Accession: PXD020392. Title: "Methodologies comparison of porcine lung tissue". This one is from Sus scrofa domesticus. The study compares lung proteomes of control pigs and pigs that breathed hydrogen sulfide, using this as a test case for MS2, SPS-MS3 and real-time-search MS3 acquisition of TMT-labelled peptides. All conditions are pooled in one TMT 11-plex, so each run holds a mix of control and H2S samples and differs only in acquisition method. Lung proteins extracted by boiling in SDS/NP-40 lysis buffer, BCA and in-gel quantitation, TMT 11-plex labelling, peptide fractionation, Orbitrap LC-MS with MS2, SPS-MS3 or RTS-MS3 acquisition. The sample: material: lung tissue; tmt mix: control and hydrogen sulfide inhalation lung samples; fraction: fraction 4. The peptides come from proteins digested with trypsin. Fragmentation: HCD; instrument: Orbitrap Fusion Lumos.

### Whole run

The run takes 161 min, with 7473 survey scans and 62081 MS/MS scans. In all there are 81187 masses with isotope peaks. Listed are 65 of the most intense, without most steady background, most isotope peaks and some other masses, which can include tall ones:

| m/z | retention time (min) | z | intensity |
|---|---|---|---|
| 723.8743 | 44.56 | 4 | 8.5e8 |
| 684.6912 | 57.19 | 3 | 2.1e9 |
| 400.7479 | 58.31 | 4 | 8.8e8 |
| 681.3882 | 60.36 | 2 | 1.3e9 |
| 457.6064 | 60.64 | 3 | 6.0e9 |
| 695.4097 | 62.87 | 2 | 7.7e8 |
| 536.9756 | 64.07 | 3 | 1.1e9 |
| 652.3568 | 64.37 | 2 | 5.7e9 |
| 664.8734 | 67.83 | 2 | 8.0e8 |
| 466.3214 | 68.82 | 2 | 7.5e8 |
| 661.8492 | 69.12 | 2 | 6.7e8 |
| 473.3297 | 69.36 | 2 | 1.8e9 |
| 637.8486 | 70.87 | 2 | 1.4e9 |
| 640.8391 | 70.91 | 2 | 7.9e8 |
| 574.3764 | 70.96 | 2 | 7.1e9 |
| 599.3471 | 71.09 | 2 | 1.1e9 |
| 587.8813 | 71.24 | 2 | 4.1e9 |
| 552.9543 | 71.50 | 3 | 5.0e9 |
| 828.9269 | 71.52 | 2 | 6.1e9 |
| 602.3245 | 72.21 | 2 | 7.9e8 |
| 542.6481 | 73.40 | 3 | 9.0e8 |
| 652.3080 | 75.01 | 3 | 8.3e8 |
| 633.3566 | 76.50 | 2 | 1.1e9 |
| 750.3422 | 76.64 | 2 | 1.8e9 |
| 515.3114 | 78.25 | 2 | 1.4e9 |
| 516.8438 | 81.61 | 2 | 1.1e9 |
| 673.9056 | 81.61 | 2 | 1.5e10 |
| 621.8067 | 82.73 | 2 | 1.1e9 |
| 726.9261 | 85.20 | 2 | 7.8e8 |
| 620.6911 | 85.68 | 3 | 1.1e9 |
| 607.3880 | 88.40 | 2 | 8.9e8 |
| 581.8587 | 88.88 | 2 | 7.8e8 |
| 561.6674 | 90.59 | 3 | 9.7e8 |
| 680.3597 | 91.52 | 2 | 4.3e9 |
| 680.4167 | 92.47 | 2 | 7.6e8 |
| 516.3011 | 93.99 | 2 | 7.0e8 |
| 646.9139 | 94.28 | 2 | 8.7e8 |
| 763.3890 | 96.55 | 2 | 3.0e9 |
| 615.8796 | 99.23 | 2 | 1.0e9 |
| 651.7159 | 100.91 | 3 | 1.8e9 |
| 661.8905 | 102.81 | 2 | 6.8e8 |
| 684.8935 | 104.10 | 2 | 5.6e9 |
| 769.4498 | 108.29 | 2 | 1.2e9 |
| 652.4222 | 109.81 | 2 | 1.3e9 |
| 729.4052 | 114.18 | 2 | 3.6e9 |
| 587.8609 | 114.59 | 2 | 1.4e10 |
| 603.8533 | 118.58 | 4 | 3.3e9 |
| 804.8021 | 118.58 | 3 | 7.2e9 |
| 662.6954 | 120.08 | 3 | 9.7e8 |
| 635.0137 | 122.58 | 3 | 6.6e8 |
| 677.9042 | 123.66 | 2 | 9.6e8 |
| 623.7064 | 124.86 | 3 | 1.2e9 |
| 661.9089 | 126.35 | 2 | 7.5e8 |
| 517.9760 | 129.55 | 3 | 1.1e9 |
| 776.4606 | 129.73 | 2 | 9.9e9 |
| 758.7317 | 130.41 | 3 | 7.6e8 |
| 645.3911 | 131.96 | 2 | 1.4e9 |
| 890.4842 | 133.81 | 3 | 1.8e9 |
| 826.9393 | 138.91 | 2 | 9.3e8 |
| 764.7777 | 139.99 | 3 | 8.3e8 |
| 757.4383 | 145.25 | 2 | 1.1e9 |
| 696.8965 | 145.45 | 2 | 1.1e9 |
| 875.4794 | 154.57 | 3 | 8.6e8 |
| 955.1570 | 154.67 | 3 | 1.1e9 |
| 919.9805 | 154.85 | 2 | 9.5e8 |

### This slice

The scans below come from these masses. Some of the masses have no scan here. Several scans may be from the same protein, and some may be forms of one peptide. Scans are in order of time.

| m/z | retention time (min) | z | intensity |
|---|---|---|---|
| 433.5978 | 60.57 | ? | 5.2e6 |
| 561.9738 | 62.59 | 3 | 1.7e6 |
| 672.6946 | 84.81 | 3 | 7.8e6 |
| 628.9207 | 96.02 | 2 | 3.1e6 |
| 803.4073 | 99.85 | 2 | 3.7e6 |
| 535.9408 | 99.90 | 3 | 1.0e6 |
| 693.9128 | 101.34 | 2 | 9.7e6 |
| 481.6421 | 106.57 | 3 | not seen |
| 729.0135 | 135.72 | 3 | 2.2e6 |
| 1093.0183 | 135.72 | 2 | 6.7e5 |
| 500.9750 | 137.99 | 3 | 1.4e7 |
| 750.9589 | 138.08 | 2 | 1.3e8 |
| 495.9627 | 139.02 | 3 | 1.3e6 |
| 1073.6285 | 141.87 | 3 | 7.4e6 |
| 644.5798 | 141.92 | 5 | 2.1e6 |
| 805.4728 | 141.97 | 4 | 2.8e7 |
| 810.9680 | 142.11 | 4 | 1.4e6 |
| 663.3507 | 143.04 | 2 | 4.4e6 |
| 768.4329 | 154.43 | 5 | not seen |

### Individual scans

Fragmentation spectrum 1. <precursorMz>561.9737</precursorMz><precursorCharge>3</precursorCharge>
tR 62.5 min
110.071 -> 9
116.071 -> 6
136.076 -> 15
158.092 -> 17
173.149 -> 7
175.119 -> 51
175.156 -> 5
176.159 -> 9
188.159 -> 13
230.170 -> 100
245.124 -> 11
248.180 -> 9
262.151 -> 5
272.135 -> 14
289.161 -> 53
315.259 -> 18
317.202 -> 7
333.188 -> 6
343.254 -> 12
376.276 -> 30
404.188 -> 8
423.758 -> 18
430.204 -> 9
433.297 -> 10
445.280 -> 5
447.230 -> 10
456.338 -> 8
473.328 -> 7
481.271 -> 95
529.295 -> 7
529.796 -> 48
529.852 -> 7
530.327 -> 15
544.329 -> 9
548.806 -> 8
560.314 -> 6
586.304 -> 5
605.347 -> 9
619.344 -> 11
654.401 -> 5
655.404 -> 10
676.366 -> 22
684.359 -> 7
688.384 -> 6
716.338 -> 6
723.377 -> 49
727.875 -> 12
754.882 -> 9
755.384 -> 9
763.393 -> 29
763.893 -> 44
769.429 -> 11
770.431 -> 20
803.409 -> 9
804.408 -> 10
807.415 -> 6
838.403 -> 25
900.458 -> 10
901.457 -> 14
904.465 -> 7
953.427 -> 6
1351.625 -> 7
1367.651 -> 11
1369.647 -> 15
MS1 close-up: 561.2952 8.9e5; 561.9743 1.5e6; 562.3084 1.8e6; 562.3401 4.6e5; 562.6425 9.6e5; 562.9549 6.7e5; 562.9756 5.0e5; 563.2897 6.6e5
ID: (tmt)-SGK(tmt)DDYINASR
Conf.: 99%
Alternatives: none found
Source protein: Tyrosine-protein phosphatase non-receptor type 23 (PTPN23, A0A0B8S024)
Peaks accounted for: 136.076 immonium Y; 158.092 y1-NH3+; 175.119 y1+; 230.170 cleaved tag; 245.124 y2-NH3+; 262.151 y2+; 317.202 b1+; 333.188 y3+; 423.758 b4++; 430.204 y4-NH3+; 447.230 y4+; 481.271 b5++; 560.314 y5+; 619.344 b7++; 676.366 b8++; 684.359 y10++; 723.377 y6+; 838.403 y7+; 953.427 y8+

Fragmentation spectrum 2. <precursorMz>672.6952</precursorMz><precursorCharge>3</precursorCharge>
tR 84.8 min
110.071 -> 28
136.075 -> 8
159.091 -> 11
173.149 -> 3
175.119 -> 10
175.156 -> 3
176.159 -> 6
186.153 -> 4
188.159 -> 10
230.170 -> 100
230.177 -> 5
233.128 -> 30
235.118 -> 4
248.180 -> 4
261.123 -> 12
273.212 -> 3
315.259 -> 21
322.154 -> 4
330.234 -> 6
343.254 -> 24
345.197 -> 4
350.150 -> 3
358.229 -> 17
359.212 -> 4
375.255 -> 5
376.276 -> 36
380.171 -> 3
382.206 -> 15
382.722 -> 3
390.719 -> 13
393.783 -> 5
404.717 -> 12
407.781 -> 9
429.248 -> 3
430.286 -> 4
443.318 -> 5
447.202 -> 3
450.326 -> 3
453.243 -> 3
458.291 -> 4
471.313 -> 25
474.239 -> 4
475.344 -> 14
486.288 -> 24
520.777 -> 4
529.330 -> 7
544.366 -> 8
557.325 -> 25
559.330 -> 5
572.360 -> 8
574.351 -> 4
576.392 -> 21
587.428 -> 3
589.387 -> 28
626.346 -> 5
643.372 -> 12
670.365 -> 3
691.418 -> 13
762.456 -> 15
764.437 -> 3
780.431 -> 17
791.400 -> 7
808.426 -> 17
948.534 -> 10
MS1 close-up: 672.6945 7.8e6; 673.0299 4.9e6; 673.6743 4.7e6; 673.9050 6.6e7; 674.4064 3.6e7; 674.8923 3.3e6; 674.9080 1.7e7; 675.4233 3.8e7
ID: (tmt)-QQANHPYWADTVK(tmt)
Conf.: 99%
Alternatives: none found
Source protein: DNA topoisomerase (A0A480PHJ8)
Peaks accounted for: 110.071 immonium H; 136.075 immonium Y; 159.091 immonium W; 230.170 cleaved tag; 330.234 a1+; 358.229 b1+; 376.276 y1+; 404.717 b5++; 447.202 internal PYW; 453.243 b6++; 458.291 a2+; 475.344 y2+; 486.288 b2+; 529.330 a3+; 557.325 b3+; 576.392 y3+; 691.418 y4+; 762.456 y5+; 780.431 a5+; 791.400 b5-NH3+; 808.426 b5+; 948.534 y6+

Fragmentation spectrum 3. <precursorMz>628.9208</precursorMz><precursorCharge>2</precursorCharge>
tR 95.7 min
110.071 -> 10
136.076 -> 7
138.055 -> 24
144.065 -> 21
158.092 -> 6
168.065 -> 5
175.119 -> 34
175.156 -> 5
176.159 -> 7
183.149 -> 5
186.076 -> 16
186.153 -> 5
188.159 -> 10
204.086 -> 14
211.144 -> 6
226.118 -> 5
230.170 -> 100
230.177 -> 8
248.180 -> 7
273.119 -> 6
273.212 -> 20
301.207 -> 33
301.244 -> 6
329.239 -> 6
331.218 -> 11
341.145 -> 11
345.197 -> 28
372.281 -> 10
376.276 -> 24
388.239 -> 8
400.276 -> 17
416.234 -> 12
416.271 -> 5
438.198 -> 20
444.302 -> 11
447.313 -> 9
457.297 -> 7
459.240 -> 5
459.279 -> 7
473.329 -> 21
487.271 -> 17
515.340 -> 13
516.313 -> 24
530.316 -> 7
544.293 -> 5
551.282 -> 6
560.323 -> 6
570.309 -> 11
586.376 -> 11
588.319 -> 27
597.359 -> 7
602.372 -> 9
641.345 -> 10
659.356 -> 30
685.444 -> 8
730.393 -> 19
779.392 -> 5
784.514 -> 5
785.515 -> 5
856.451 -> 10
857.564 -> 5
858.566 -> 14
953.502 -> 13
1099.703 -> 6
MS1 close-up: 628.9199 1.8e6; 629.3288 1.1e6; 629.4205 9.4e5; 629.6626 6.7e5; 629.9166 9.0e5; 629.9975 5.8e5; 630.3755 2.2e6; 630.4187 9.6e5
ID: (tmt)-VSVAVVPK(tmt)
Conf.: 90%
Alternatives: none found
Source protein: Inositol 1,4,5-triphosphate receptor associated 1 (IRAG1, I3LHQ8)
Peaks accounted for: 230.170 cleaved tag; 301.244 a1+; 329.239 b1+; 376.276 y1+; 416.271 b2+; 473.329 y2+; 515.340 b3+; 586.376 b4+; 685.444 b5+; 784.514 b6+

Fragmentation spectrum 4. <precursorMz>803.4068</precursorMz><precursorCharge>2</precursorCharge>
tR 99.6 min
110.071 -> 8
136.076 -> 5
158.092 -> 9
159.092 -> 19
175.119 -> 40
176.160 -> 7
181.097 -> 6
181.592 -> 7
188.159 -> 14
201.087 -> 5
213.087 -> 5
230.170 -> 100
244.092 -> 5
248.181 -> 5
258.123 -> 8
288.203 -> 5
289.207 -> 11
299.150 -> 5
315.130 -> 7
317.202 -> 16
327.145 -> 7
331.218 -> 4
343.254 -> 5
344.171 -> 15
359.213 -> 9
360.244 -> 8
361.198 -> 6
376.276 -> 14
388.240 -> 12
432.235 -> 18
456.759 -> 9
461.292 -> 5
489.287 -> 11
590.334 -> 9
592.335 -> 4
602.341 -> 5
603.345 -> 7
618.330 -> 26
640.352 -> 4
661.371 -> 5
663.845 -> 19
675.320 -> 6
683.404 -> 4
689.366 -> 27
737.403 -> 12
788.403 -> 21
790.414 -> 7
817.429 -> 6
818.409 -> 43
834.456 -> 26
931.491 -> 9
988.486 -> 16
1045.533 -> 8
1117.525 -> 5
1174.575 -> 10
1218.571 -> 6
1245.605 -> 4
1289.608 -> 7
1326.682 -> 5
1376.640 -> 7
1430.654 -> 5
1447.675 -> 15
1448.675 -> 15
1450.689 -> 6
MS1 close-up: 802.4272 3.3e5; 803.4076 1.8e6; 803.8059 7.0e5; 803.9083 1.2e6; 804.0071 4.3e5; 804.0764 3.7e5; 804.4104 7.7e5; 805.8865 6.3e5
ID: (tmt)-SATEAELGGEAWR
Conf.: 99%
Alternatives: none found
Source protein: DNA topoisomerase (A0A480PHJ8)
Peaks accounted for: 158.092 y1-NH3+; 159.092 immonium W; 175.119 y1+; 201.087 internal EA; 230.170 cleaved tag; 244.092 internal GGE; 258.123 internal AW; 289.207 a1+; 315.130 internal GGEA; 317.202 b1+; 344.171 y2-NH3+; 360.244 a2+; 361.198 y2+; 388.240 b2+; 432.235 y3+; 461.292 a3+; 489.287 b3+; 590.334 a4+; 618.330 b4+; 661.371 a5+; 675.320 y6+; 689.366 b5+; 788.403 y7+; 790.414 a6+; 818.409 b6+; 931.491 b7+; 988.486 y9+; 1045.533 b9+; 1117.525 y10+; 1174.575 b10+; 1218.571 y11+; 1245.605 b11+; 1289.608 y12+

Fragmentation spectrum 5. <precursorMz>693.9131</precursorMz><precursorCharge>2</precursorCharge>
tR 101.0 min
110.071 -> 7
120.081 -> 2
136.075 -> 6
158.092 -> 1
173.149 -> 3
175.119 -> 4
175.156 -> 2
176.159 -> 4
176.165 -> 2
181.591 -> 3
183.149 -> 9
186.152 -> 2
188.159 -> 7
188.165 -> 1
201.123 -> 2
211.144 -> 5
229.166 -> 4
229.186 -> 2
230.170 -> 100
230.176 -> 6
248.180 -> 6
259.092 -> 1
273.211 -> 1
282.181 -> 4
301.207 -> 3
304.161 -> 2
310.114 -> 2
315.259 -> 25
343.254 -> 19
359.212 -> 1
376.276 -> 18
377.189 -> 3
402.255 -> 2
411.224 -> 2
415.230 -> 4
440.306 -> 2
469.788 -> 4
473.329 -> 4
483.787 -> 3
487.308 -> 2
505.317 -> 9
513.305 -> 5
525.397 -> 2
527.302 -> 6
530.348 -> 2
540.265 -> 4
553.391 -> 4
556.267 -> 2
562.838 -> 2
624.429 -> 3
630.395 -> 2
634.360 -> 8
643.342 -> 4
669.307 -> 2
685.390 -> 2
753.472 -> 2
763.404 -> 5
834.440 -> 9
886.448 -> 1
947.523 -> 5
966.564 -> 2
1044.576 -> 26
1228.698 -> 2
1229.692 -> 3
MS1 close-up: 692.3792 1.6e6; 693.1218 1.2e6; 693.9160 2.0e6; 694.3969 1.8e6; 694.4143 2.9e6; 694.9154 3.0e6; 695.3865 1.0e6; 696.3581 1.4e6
ID: (tmt)-LPLAEEEK(tmt)
Conf.: 99%
Alternatives: none found
Source protein: Inositol 1,4,5-triphosphate receptor associated 1 (IRAG1, I3LHQ8)
Peaks accounted for: 230.170 cleaved tag; 282.181 internal PLA; 315.259 a1+; 343.254 b1+; 376.276 y1+; 411.224 internal PLAE; 440.306 b2+; 487.308 y2-H2O+; 505.317 y2+; 525.397 a3+; 540.265 internal PLAEE; 553.391 b3+; 624.429 b4+; 634.360 y3+; 669.307 internal PLAEEE; 753.472 b5+; 763.404 y4+; 834.440 y5+; 947.523 y6+; 1044.576 y7+

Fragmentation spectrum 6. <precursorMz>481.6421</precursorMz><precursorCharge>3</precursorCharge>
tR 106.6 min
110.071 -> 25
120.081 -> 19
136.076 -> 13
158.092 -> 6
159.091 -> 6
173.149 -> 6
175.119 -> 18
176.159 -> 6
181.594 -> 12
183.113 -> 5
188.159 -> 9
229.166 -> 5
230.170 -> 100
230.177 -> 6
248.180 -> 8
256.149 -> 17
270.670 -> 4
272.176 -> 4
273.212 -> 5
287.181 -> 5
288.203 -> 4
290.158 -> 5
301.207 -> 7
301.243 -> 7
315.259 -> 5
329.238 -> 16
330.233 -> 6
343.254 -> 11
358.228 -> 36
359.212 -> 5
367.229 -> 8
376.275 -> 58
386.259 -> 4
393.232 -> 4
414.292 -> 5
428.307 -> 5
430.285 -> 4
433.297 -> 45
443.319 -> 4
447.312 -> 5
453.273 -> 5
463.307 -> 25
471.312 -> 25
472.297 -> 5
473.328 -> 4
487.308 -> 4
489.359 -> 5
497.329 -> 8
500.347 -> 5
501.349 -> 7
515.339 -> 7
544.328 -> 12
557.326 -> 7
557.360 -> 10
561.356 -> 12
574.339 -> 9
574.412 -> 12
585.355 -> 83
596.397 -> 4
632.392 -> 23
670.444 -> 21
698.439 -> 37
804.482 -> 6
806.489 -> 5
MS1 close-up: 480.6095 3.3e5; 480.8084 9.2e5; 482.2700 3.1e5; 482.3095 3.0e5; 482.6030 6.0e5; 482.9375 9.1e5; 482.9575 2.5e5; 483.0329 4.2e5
ID: (tmt)-QLNLIAQGK(tmt)
Conf.: 99%
Alternatives: none found
Source protein: DNA topoisomerase (A0A480PHJ8)
Peaks accounted for: 230.170 cleaved tag; 330.233 a1+; 358.228 b1+; 376.275 y1+; 433.297 y2+; 443.319 a2+; 471.312 b2+; 544.328 y3-NH3+; 557.360 a3+; 561.356 y3+; 585.355 b3+; 632.392 y4+; 670.444 a4+; 698.439 b4+

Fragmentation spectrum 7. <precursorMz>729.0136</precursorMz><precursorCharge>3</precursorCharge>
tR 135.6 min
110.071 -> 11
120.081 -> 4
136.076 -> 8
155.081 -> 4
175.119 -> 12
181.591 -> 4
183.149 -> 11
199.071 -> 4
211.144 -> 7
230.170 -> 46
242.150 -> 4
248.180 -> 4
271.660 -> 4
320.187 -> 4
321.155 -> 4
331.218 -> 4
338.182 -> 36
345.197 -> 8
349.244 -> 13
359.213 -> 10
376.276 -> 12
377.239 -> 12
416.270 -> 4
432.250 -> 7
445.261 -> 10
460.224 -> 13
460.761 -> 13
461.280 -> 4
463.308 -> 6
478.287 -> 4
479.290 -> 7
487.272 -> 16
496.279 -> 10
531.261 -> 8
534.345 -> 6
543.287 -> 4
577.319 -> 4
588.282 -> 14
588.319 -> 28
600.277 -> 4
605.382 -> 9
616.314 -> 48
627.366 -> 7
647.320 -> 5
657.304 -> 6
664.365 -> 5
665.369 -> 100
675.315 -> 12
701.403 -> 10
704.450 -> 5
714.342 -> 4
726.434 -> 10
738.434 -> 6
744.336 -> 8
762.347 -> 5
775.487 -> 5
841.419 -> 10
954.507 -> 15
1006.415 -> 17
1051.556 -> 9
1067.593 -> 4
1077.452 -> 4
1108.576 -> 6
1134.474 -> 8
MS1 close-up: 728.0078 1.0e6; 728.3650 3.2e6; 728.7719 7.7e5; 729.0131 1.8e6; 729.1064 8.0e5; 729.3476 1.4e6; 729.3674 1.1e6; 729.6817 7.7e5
ID: (tmt)-DDAGSSEDAGPLLQFDYR
Conf.: 99%
Alternatives: none found
Source protein: Ribosomal RNA processing 1B (RRP1B, I3L5I1)
Peaks accounted for: 120.081 immonium F; 136.076 immonium Y; 175.119 y1+; 230.170 cleaved tag; 321.155 y2-NH3+; 338.182 y2+; 345.197 b1+; 460.224 b2+; 531.261 b3+; 588.282 b4+; 600.277 y4+; 647.320 a5+; 657.304 b5-H2O+; 675.315 b5+; 744.336 b6-H2O+; 762.347 b6+; 841.419 y6+; 954.507 y7+; 1006.415 b8+; 1051.556 y8+; 1077.452 b9+; 1108.576 y9+; 1134.474 b10+

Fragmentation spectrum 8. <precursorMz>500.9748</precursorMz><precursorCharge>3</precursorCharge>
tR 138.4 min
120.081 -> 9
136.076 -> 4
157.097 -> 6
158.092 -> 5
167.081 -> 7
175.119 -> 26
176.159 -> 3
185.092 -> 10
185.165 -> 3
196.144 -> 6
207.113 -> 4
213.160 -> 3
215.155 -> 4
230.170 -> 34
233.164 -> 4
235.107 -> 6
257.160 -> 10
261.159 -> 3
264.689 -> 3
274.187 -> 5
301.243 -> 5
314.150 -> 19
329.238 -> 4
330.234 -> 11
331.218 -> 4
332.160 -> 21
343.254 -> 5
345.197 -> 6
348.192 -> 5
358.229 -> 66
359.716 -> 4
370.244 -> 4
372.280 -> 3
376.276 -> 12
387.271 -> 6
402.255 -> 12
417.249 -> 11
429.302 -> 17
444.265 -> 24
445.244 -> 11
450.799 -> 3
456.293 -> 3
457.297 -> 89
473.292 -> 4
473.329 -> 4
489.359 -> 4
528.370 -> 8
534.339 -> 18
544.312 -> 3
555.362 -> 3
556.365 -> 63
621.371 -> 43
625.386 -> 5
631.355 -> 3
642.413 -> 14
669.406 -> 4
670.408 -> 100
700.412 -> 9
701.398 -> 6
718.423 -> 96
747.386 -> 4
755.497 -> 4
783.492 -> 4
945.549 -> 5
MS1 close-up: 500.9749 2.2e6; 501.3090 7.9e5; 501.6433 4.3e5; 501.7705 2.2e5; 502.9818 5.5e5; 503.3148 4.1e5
ID: (tmt)-QVVNIPSFIVR
Conf.: 99%
Alternatives: none found
Source protein: Small ribosomal subunit protein uS4 (RPS9, A0A8D1GY74)
Peaks accounted for: 120.081 immonium F; 157.097 internal PS-CO; 158.092 y1-NH3+; 167.081 internal PS-H2O; 175.119 y1+; 185.092 internal PS; 185.165 internal IV-CO; 207.113 internal SF-CO; 213.160 internal IV; 230.170 cleaved tag; 233.164 internal FI-CO; 235.107 internal SF; 257.160 y2-NH3+; 261.159 internal FI; 274.187 y2+; 314.150 internal PSF-H2O; 330.234 a1+; 332.160 internal PSF; 348.192 internal SFI; 358.229 b1+; 359.716 y6++; 370.244 y3-NH3+; 387.271 y3+; 429.302 a2+; 445.244 internal IPSF; 457.297 b2+; 528.370 a3+; 534.339 y4+; 544.312 internal PSFIV; 556.365 b3+; 621.371 y5+; 642.413 a4+; 670.408 b4+; 700.412 y6-H2O+; 701.398 y6-NH3+; 718.423 y6+; 755.497 a5+; 783.492 b5+; 945.549 y8+

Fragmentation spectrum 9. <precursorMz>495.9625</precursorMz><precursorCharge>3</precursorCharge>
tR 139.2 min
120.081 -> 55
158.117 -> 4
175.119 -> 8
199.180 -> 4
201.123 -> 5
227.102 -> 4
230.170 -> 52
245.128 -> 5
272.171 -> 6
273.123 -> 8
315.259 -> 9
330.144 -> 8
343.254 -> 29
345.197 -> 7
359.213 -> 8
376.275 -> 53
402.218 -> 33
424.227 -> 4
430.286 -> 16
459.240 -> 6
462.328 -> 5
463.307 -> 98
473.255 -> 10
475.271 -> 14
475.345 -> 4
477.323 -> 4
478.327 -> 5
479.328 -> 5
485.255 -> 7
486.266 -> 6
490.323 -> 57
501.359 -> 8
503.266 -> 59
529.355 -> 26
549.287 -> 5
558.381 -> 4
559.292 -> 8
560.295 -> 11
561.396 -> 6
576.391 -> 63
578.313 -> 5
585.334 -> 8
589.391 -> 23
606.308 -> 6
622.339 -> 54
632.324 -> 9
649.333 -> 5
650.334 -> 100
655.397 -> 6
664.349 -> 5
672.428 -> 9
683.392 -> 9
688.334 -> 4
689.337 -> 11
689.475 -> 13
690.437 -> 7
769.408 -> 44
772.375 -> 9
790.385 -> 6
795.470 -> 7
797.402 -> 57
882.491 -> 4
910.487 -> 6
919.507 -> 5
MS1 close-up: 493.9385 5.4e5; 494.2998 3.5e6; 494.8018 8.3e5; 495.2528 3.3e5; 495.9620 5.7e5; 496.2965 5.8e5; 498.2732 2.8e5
ID: (tmt)-GDTFFIISK(tmt)
Conf.: 99%
Alternatives: none found
Source protein: cGMP-dependent protein kinase (PRKG1, A0MLS8)
Peaks accounted for: 120.081 immonium F; 201.123 internal IS; 230.170 cleaved tag; 376.275 y1+; 402.218 b2+; 463.307 y2+; 475.271 a3+; 485.255 b3-H2O+; 503.266 b3+; 558.381 y3-H2O+; 576.391 y3+; 622.339 a4+; 632.324 b4-H2O+; 650.334 b4+; 689.475 y4+; 769.408 a5+; 797.402 b5+; 882.491 a6+; 910.487 b6+

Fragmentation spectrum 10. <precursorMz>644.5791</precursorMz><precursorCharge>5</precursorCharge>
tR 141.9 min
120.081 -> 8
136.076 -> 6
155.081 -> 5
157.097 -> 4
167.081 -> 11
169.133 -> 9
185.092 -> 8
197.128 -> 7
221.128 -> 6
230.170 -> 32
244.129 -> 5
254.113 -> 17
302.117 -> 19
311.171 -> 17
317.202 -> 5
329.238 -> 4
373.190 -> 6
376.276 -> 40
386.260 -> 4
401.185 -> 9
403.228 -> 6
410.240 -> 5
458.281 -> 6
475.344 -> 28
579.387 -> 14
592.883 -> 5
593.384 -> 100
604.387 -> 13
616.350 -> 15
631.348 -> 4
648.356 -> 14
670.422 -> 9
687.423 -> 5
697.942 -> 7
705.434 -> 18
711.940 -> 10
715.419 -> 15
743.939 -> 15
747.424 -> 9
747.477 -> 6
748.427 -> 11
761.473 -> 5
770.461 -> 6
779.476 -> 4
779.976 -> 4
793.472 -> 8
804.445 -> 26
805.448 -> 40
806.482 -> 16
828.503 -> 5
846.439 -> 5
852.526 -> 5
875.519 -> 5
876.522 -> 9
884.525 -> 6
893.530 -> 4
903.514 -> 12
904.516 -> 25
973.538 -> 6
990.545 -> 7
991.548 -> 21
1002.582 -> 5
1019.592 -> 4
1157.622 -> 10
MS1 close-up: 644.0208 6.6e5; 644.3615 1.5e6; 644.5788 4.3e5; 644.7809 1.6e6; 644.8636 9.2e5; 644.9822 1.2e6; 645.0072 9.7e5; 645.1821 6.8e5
ID: (tmt)-VETGVLK(tmt)PGM(ox)VVTFAPVNVTTEVK(tmt)
Conf.: 99%
Alternatives: none found
Source protein: Elongation factor 1-alpha (EEF1A, Q0PY11)
Peaks accounted for: 120.081 immonium F; 155.081 internal PG; 157.097 internal GV; 169.133 internal PV-CO; 197.128 internal PV; 230.170 cleaved tag; 302.117 internal PGM(ox); 311.171 internal PVN; 329.238 b1+; 376.276 y1+; 401.185 internal PGM(ox)V; 410.240 internal PVNV; 458.281 b2+; 475.344 y2+; 593.384 b7++; 604.387 y3+; 616.350 b4+; 670.422 b9++; 687.423 y4-H2O+; 705.434 y4+; 715.419 b5+; 743.939 b10++; 793.472 b11++; 806.482 y5+; 828.503 b6+; 884.525 b13-H2O++; 893.530 b13++; 1002.582 b15++; 1019.592 y7+

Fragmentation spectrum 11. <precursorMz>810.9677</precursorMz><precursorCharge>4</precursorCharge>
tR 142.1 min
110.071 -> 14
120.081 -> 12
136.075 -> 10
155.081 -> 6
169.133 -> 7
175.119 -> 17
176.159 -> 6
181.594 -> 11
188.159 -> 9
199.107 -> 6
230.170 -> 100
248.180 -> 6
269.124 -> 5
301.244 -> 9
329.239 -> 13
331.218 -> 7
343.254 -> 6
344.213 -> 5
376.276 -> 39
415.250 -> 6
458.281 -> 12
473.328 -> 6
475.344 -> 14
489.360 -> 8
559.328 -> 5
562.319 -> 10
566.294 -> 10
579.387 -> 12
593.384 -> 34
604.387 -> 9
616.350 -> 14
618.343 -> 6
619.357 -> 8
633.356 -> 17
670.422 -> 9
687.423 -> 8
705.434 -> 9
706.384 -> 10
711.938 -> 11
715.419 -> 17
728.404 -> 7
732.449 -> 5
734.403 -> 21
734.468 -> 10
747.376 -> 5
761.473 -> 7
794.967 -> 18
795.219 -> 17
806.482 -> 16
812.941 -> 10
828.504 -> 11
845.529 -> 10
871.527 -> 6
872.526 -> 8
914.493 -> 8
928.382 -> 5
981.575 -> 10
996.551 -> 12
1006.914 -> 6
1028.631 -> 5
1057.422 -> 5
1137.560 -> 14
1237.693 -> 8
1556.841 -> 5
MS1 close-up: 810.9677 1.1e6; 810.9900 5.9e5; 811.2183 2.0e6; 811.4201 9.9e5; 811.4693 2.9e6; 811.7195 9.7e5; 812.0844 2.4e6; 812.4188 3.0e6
ID: unassigned

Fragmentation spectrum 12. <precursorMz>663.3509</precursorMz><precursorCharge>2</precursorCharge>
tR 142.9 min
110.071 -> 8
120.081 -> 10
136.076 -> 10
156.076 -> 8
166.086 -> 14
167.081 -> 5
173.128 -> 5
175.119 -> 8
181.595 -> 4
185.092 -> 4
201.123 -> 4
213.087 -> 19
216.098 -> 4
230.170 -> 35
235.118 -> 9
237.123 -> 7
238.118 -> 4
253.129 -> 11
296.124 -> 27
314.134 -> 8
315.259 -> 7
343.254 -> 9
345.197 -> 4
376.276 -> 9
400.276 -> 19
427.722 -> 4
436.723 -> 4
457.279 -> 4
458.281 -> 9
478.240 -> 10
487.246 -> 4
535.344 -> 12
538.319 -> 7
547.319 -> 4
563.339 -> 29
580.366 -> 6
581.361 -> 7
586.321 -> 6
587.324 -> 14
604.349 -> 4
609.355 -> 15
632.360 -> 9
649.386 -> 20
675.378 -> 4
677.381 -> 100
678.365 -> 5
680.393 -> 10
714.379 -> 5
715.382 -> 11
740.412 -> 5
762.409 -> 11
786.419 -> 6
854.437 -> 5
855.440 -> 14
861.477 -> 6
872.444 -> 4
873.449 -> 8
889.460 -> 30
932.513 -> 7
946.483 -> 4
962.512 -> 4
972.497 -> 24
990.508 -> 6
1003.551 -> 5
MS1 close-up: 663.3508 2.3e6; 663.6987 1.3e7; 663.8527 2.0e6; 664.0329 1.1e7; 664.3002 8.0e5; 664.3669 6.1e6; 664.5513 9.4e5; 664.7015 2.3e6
ID: (tmt)-IGYNPDTVAF
Conf.: 99%
Alternatives: none found
Source protein: Elongation factor 1-alpha (EEF1A, Q0PY11)
Peaks accounted for: 120.081 immonium F; 136.076 immonium Y; 166.086 y1+; 173.128 internal TV-CO; 185.092 internal PD-CO; 201.123 internal TV; 213.087 internal PD; 230.170 cleaved tag; 237.123 y2+; 296.124 internal PDT-H2O; 314.134 internal PDT; 315.259 a1+; 343.254 b1+; 400.276 b2+; 535.344 a3+; 563.339 b3+; 649.386 a4+; 677.381 b4+; 889.460 b6+; 962.512 a7+; 972.497 b7-H2O+; 990.508 b7+

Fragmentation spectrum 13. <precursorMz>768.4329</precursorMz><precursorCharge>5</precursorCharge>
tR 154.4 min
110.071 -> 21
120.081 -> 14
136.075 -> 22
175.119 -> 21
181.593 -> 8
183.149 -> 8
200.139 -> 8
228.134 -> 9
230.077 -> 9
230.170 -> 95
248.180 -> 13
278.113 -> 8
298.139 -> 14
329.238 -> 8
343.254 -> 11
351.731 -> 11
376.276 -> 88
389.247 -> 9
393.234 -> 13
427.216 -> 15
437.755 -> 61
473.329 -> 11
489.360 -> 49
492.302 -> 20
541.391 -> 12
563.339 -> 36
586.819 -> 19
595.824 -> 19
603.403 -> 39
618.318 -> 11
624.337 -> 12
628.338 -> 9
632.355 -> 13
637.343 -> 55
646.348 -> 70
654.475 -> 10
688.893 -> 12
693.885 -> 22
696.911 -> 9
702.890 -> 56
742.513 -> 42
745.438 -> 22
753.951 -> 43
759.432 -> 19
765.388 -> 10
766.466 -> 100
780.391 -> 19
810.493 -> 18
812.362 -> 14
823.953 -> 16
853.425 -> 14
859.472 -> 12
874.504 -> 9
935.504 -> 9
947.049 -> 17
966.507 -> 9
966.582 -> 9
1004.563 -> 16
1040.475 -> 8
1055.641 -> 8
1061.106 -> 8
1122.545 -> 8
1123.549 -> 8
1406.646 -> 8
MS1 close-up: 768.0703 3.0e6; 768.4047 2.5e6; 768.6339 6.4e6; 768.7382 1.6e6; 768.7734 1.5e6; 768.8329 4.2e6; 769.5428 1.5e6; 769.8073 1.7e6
ID: (tmt)-K(tmt)DGN(deam)ASGTTLLEALDC(cam)ILPPTRPTDK(tmt)PLR
Conf.: 98%
Alternatives: none found
Source protein: Elongation factor 1-alpha (EEF1A, Q0PY11)
Peaks accounted for: 175.119 y1+; 230.170 cleaved tag; 351.731 b2++; 437.755 b4++; 586.819 b8-H2O++; 595.824 b8++; 637.343 b9-H2O++; 646.348 b9++; 693.885 b10-H2O++; 696.911 y10-NH3++; 702.890 b10++; 742.513 y4+; 745.438 y11-NH3++; 753.951 y11++; 759.432 b11++; 810.493 y12++; 823.953 b12++; 859.472 b13++; 874.504 b4+; 947.049 y14++; 1004.563 y15++; 1055.641 y7+; 1061.106 y16++

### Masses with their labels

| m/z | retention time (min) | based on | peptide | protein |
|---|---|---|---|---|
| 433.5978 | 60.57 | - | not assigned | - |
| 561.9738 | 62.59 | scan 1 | (tmt)-SGK(tmt)DDYINASR | PTPN23 |
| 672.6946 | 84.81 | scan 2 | (tmt)-QQANHPYWADTVK(tmt) | DNA topoisomerase (A0A480PHJ8) |
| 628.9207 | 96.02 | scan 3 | (tmt)-VSVAVVPK(tmt) | IRAG1 |
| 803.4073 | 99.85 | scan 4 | (tmt)-SATEAELGGEAWR | DNA topoisomerase (A0A480PHJ8) |
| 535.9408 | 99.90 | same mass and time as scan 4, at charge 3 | (tmt)-SATEAELGGEAWR | DNA topoisomerase (A0A480PHJ8) |
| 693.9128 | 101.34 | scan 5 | (tmt)-LPLAEEEK(tmt) | IRAG1 |
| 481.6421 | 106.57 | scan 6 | (tmt)-QLNLIAQGK(tmt) | DNA topoisomerase (A0A480PHJ8) |
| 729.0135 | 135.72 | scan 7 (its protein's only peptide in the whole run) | (tmt)-DDAGSSEDAGPLLQFDYR | RRP1B (rests on one peptide) |
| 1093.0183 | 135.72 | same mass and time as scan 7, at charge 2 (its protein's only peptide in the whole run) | (tmt)-DDAGSSEDAGPLLQFDYR | RRP1B (rests on one peptide) |
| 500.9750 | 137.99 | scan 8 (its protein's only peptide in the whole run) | (tmt)-QVVNIPSFIVR | RPS9 (rests on one peptide) |
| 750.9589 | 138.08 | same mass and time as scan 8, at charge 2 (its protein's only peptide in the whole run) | (tmt)-QVVNIPSFIVR | RPS9 (rests on one peptide) |
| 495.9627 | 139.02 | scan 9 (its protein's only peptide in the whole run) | (tmt)-GDTFFIISK(tmt) | PRKG1 (rests on one peptide) |
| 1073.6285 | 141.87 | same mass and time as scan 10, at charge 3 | (tmt)-VETGVLK(tmt)PGM(ox)VVTFAPVNVTTEVK(tmt) | EEF1A |
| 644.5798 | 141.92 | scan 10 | (tmt)-VETGVLK(tmt)PGM(ox)VVTFAPVNVTTEVK(tmt) | EEF1A |
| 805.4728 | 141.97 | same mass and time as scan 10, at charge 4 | (tmt)-VETGVLK(tmt)PGM(ox)VVTFAPVNVTTEVK(tmt) | EEF1A |
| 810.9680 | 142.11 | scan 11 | not assigned | - |
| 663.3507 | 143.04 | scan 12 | (tmt)-IGYNPDTVAF | EEF1A |
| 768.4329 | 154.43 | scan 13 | (tmt)-K(tmt)DGN(deam)ASGTTLLEALDC(cam)ILPPTRPTDK(tmt)PLR | EEF1A |

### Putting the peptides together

- Scans 2, 4 and 6: 3 peptides of DNA topoisomerase (A0A480PHJ8). These scans cover residues 356-368, 395-407 and 567-575 of its 859 residues.
- Scans 3 and 5: 2 peptides of Inositol 1,4,5-triphosphate receptor associated 1 (IRAG1, I3LHQ8). These scans cover residues 439-446 and 722-729 of its 938 residues.
- Scans 10, 12 and 13: 3 peptides of Elongation factor 1-alpha (EEF1A, Q0PY11). These scans cover residues 181-190, 219-247 and 267-290 of its 462 residues.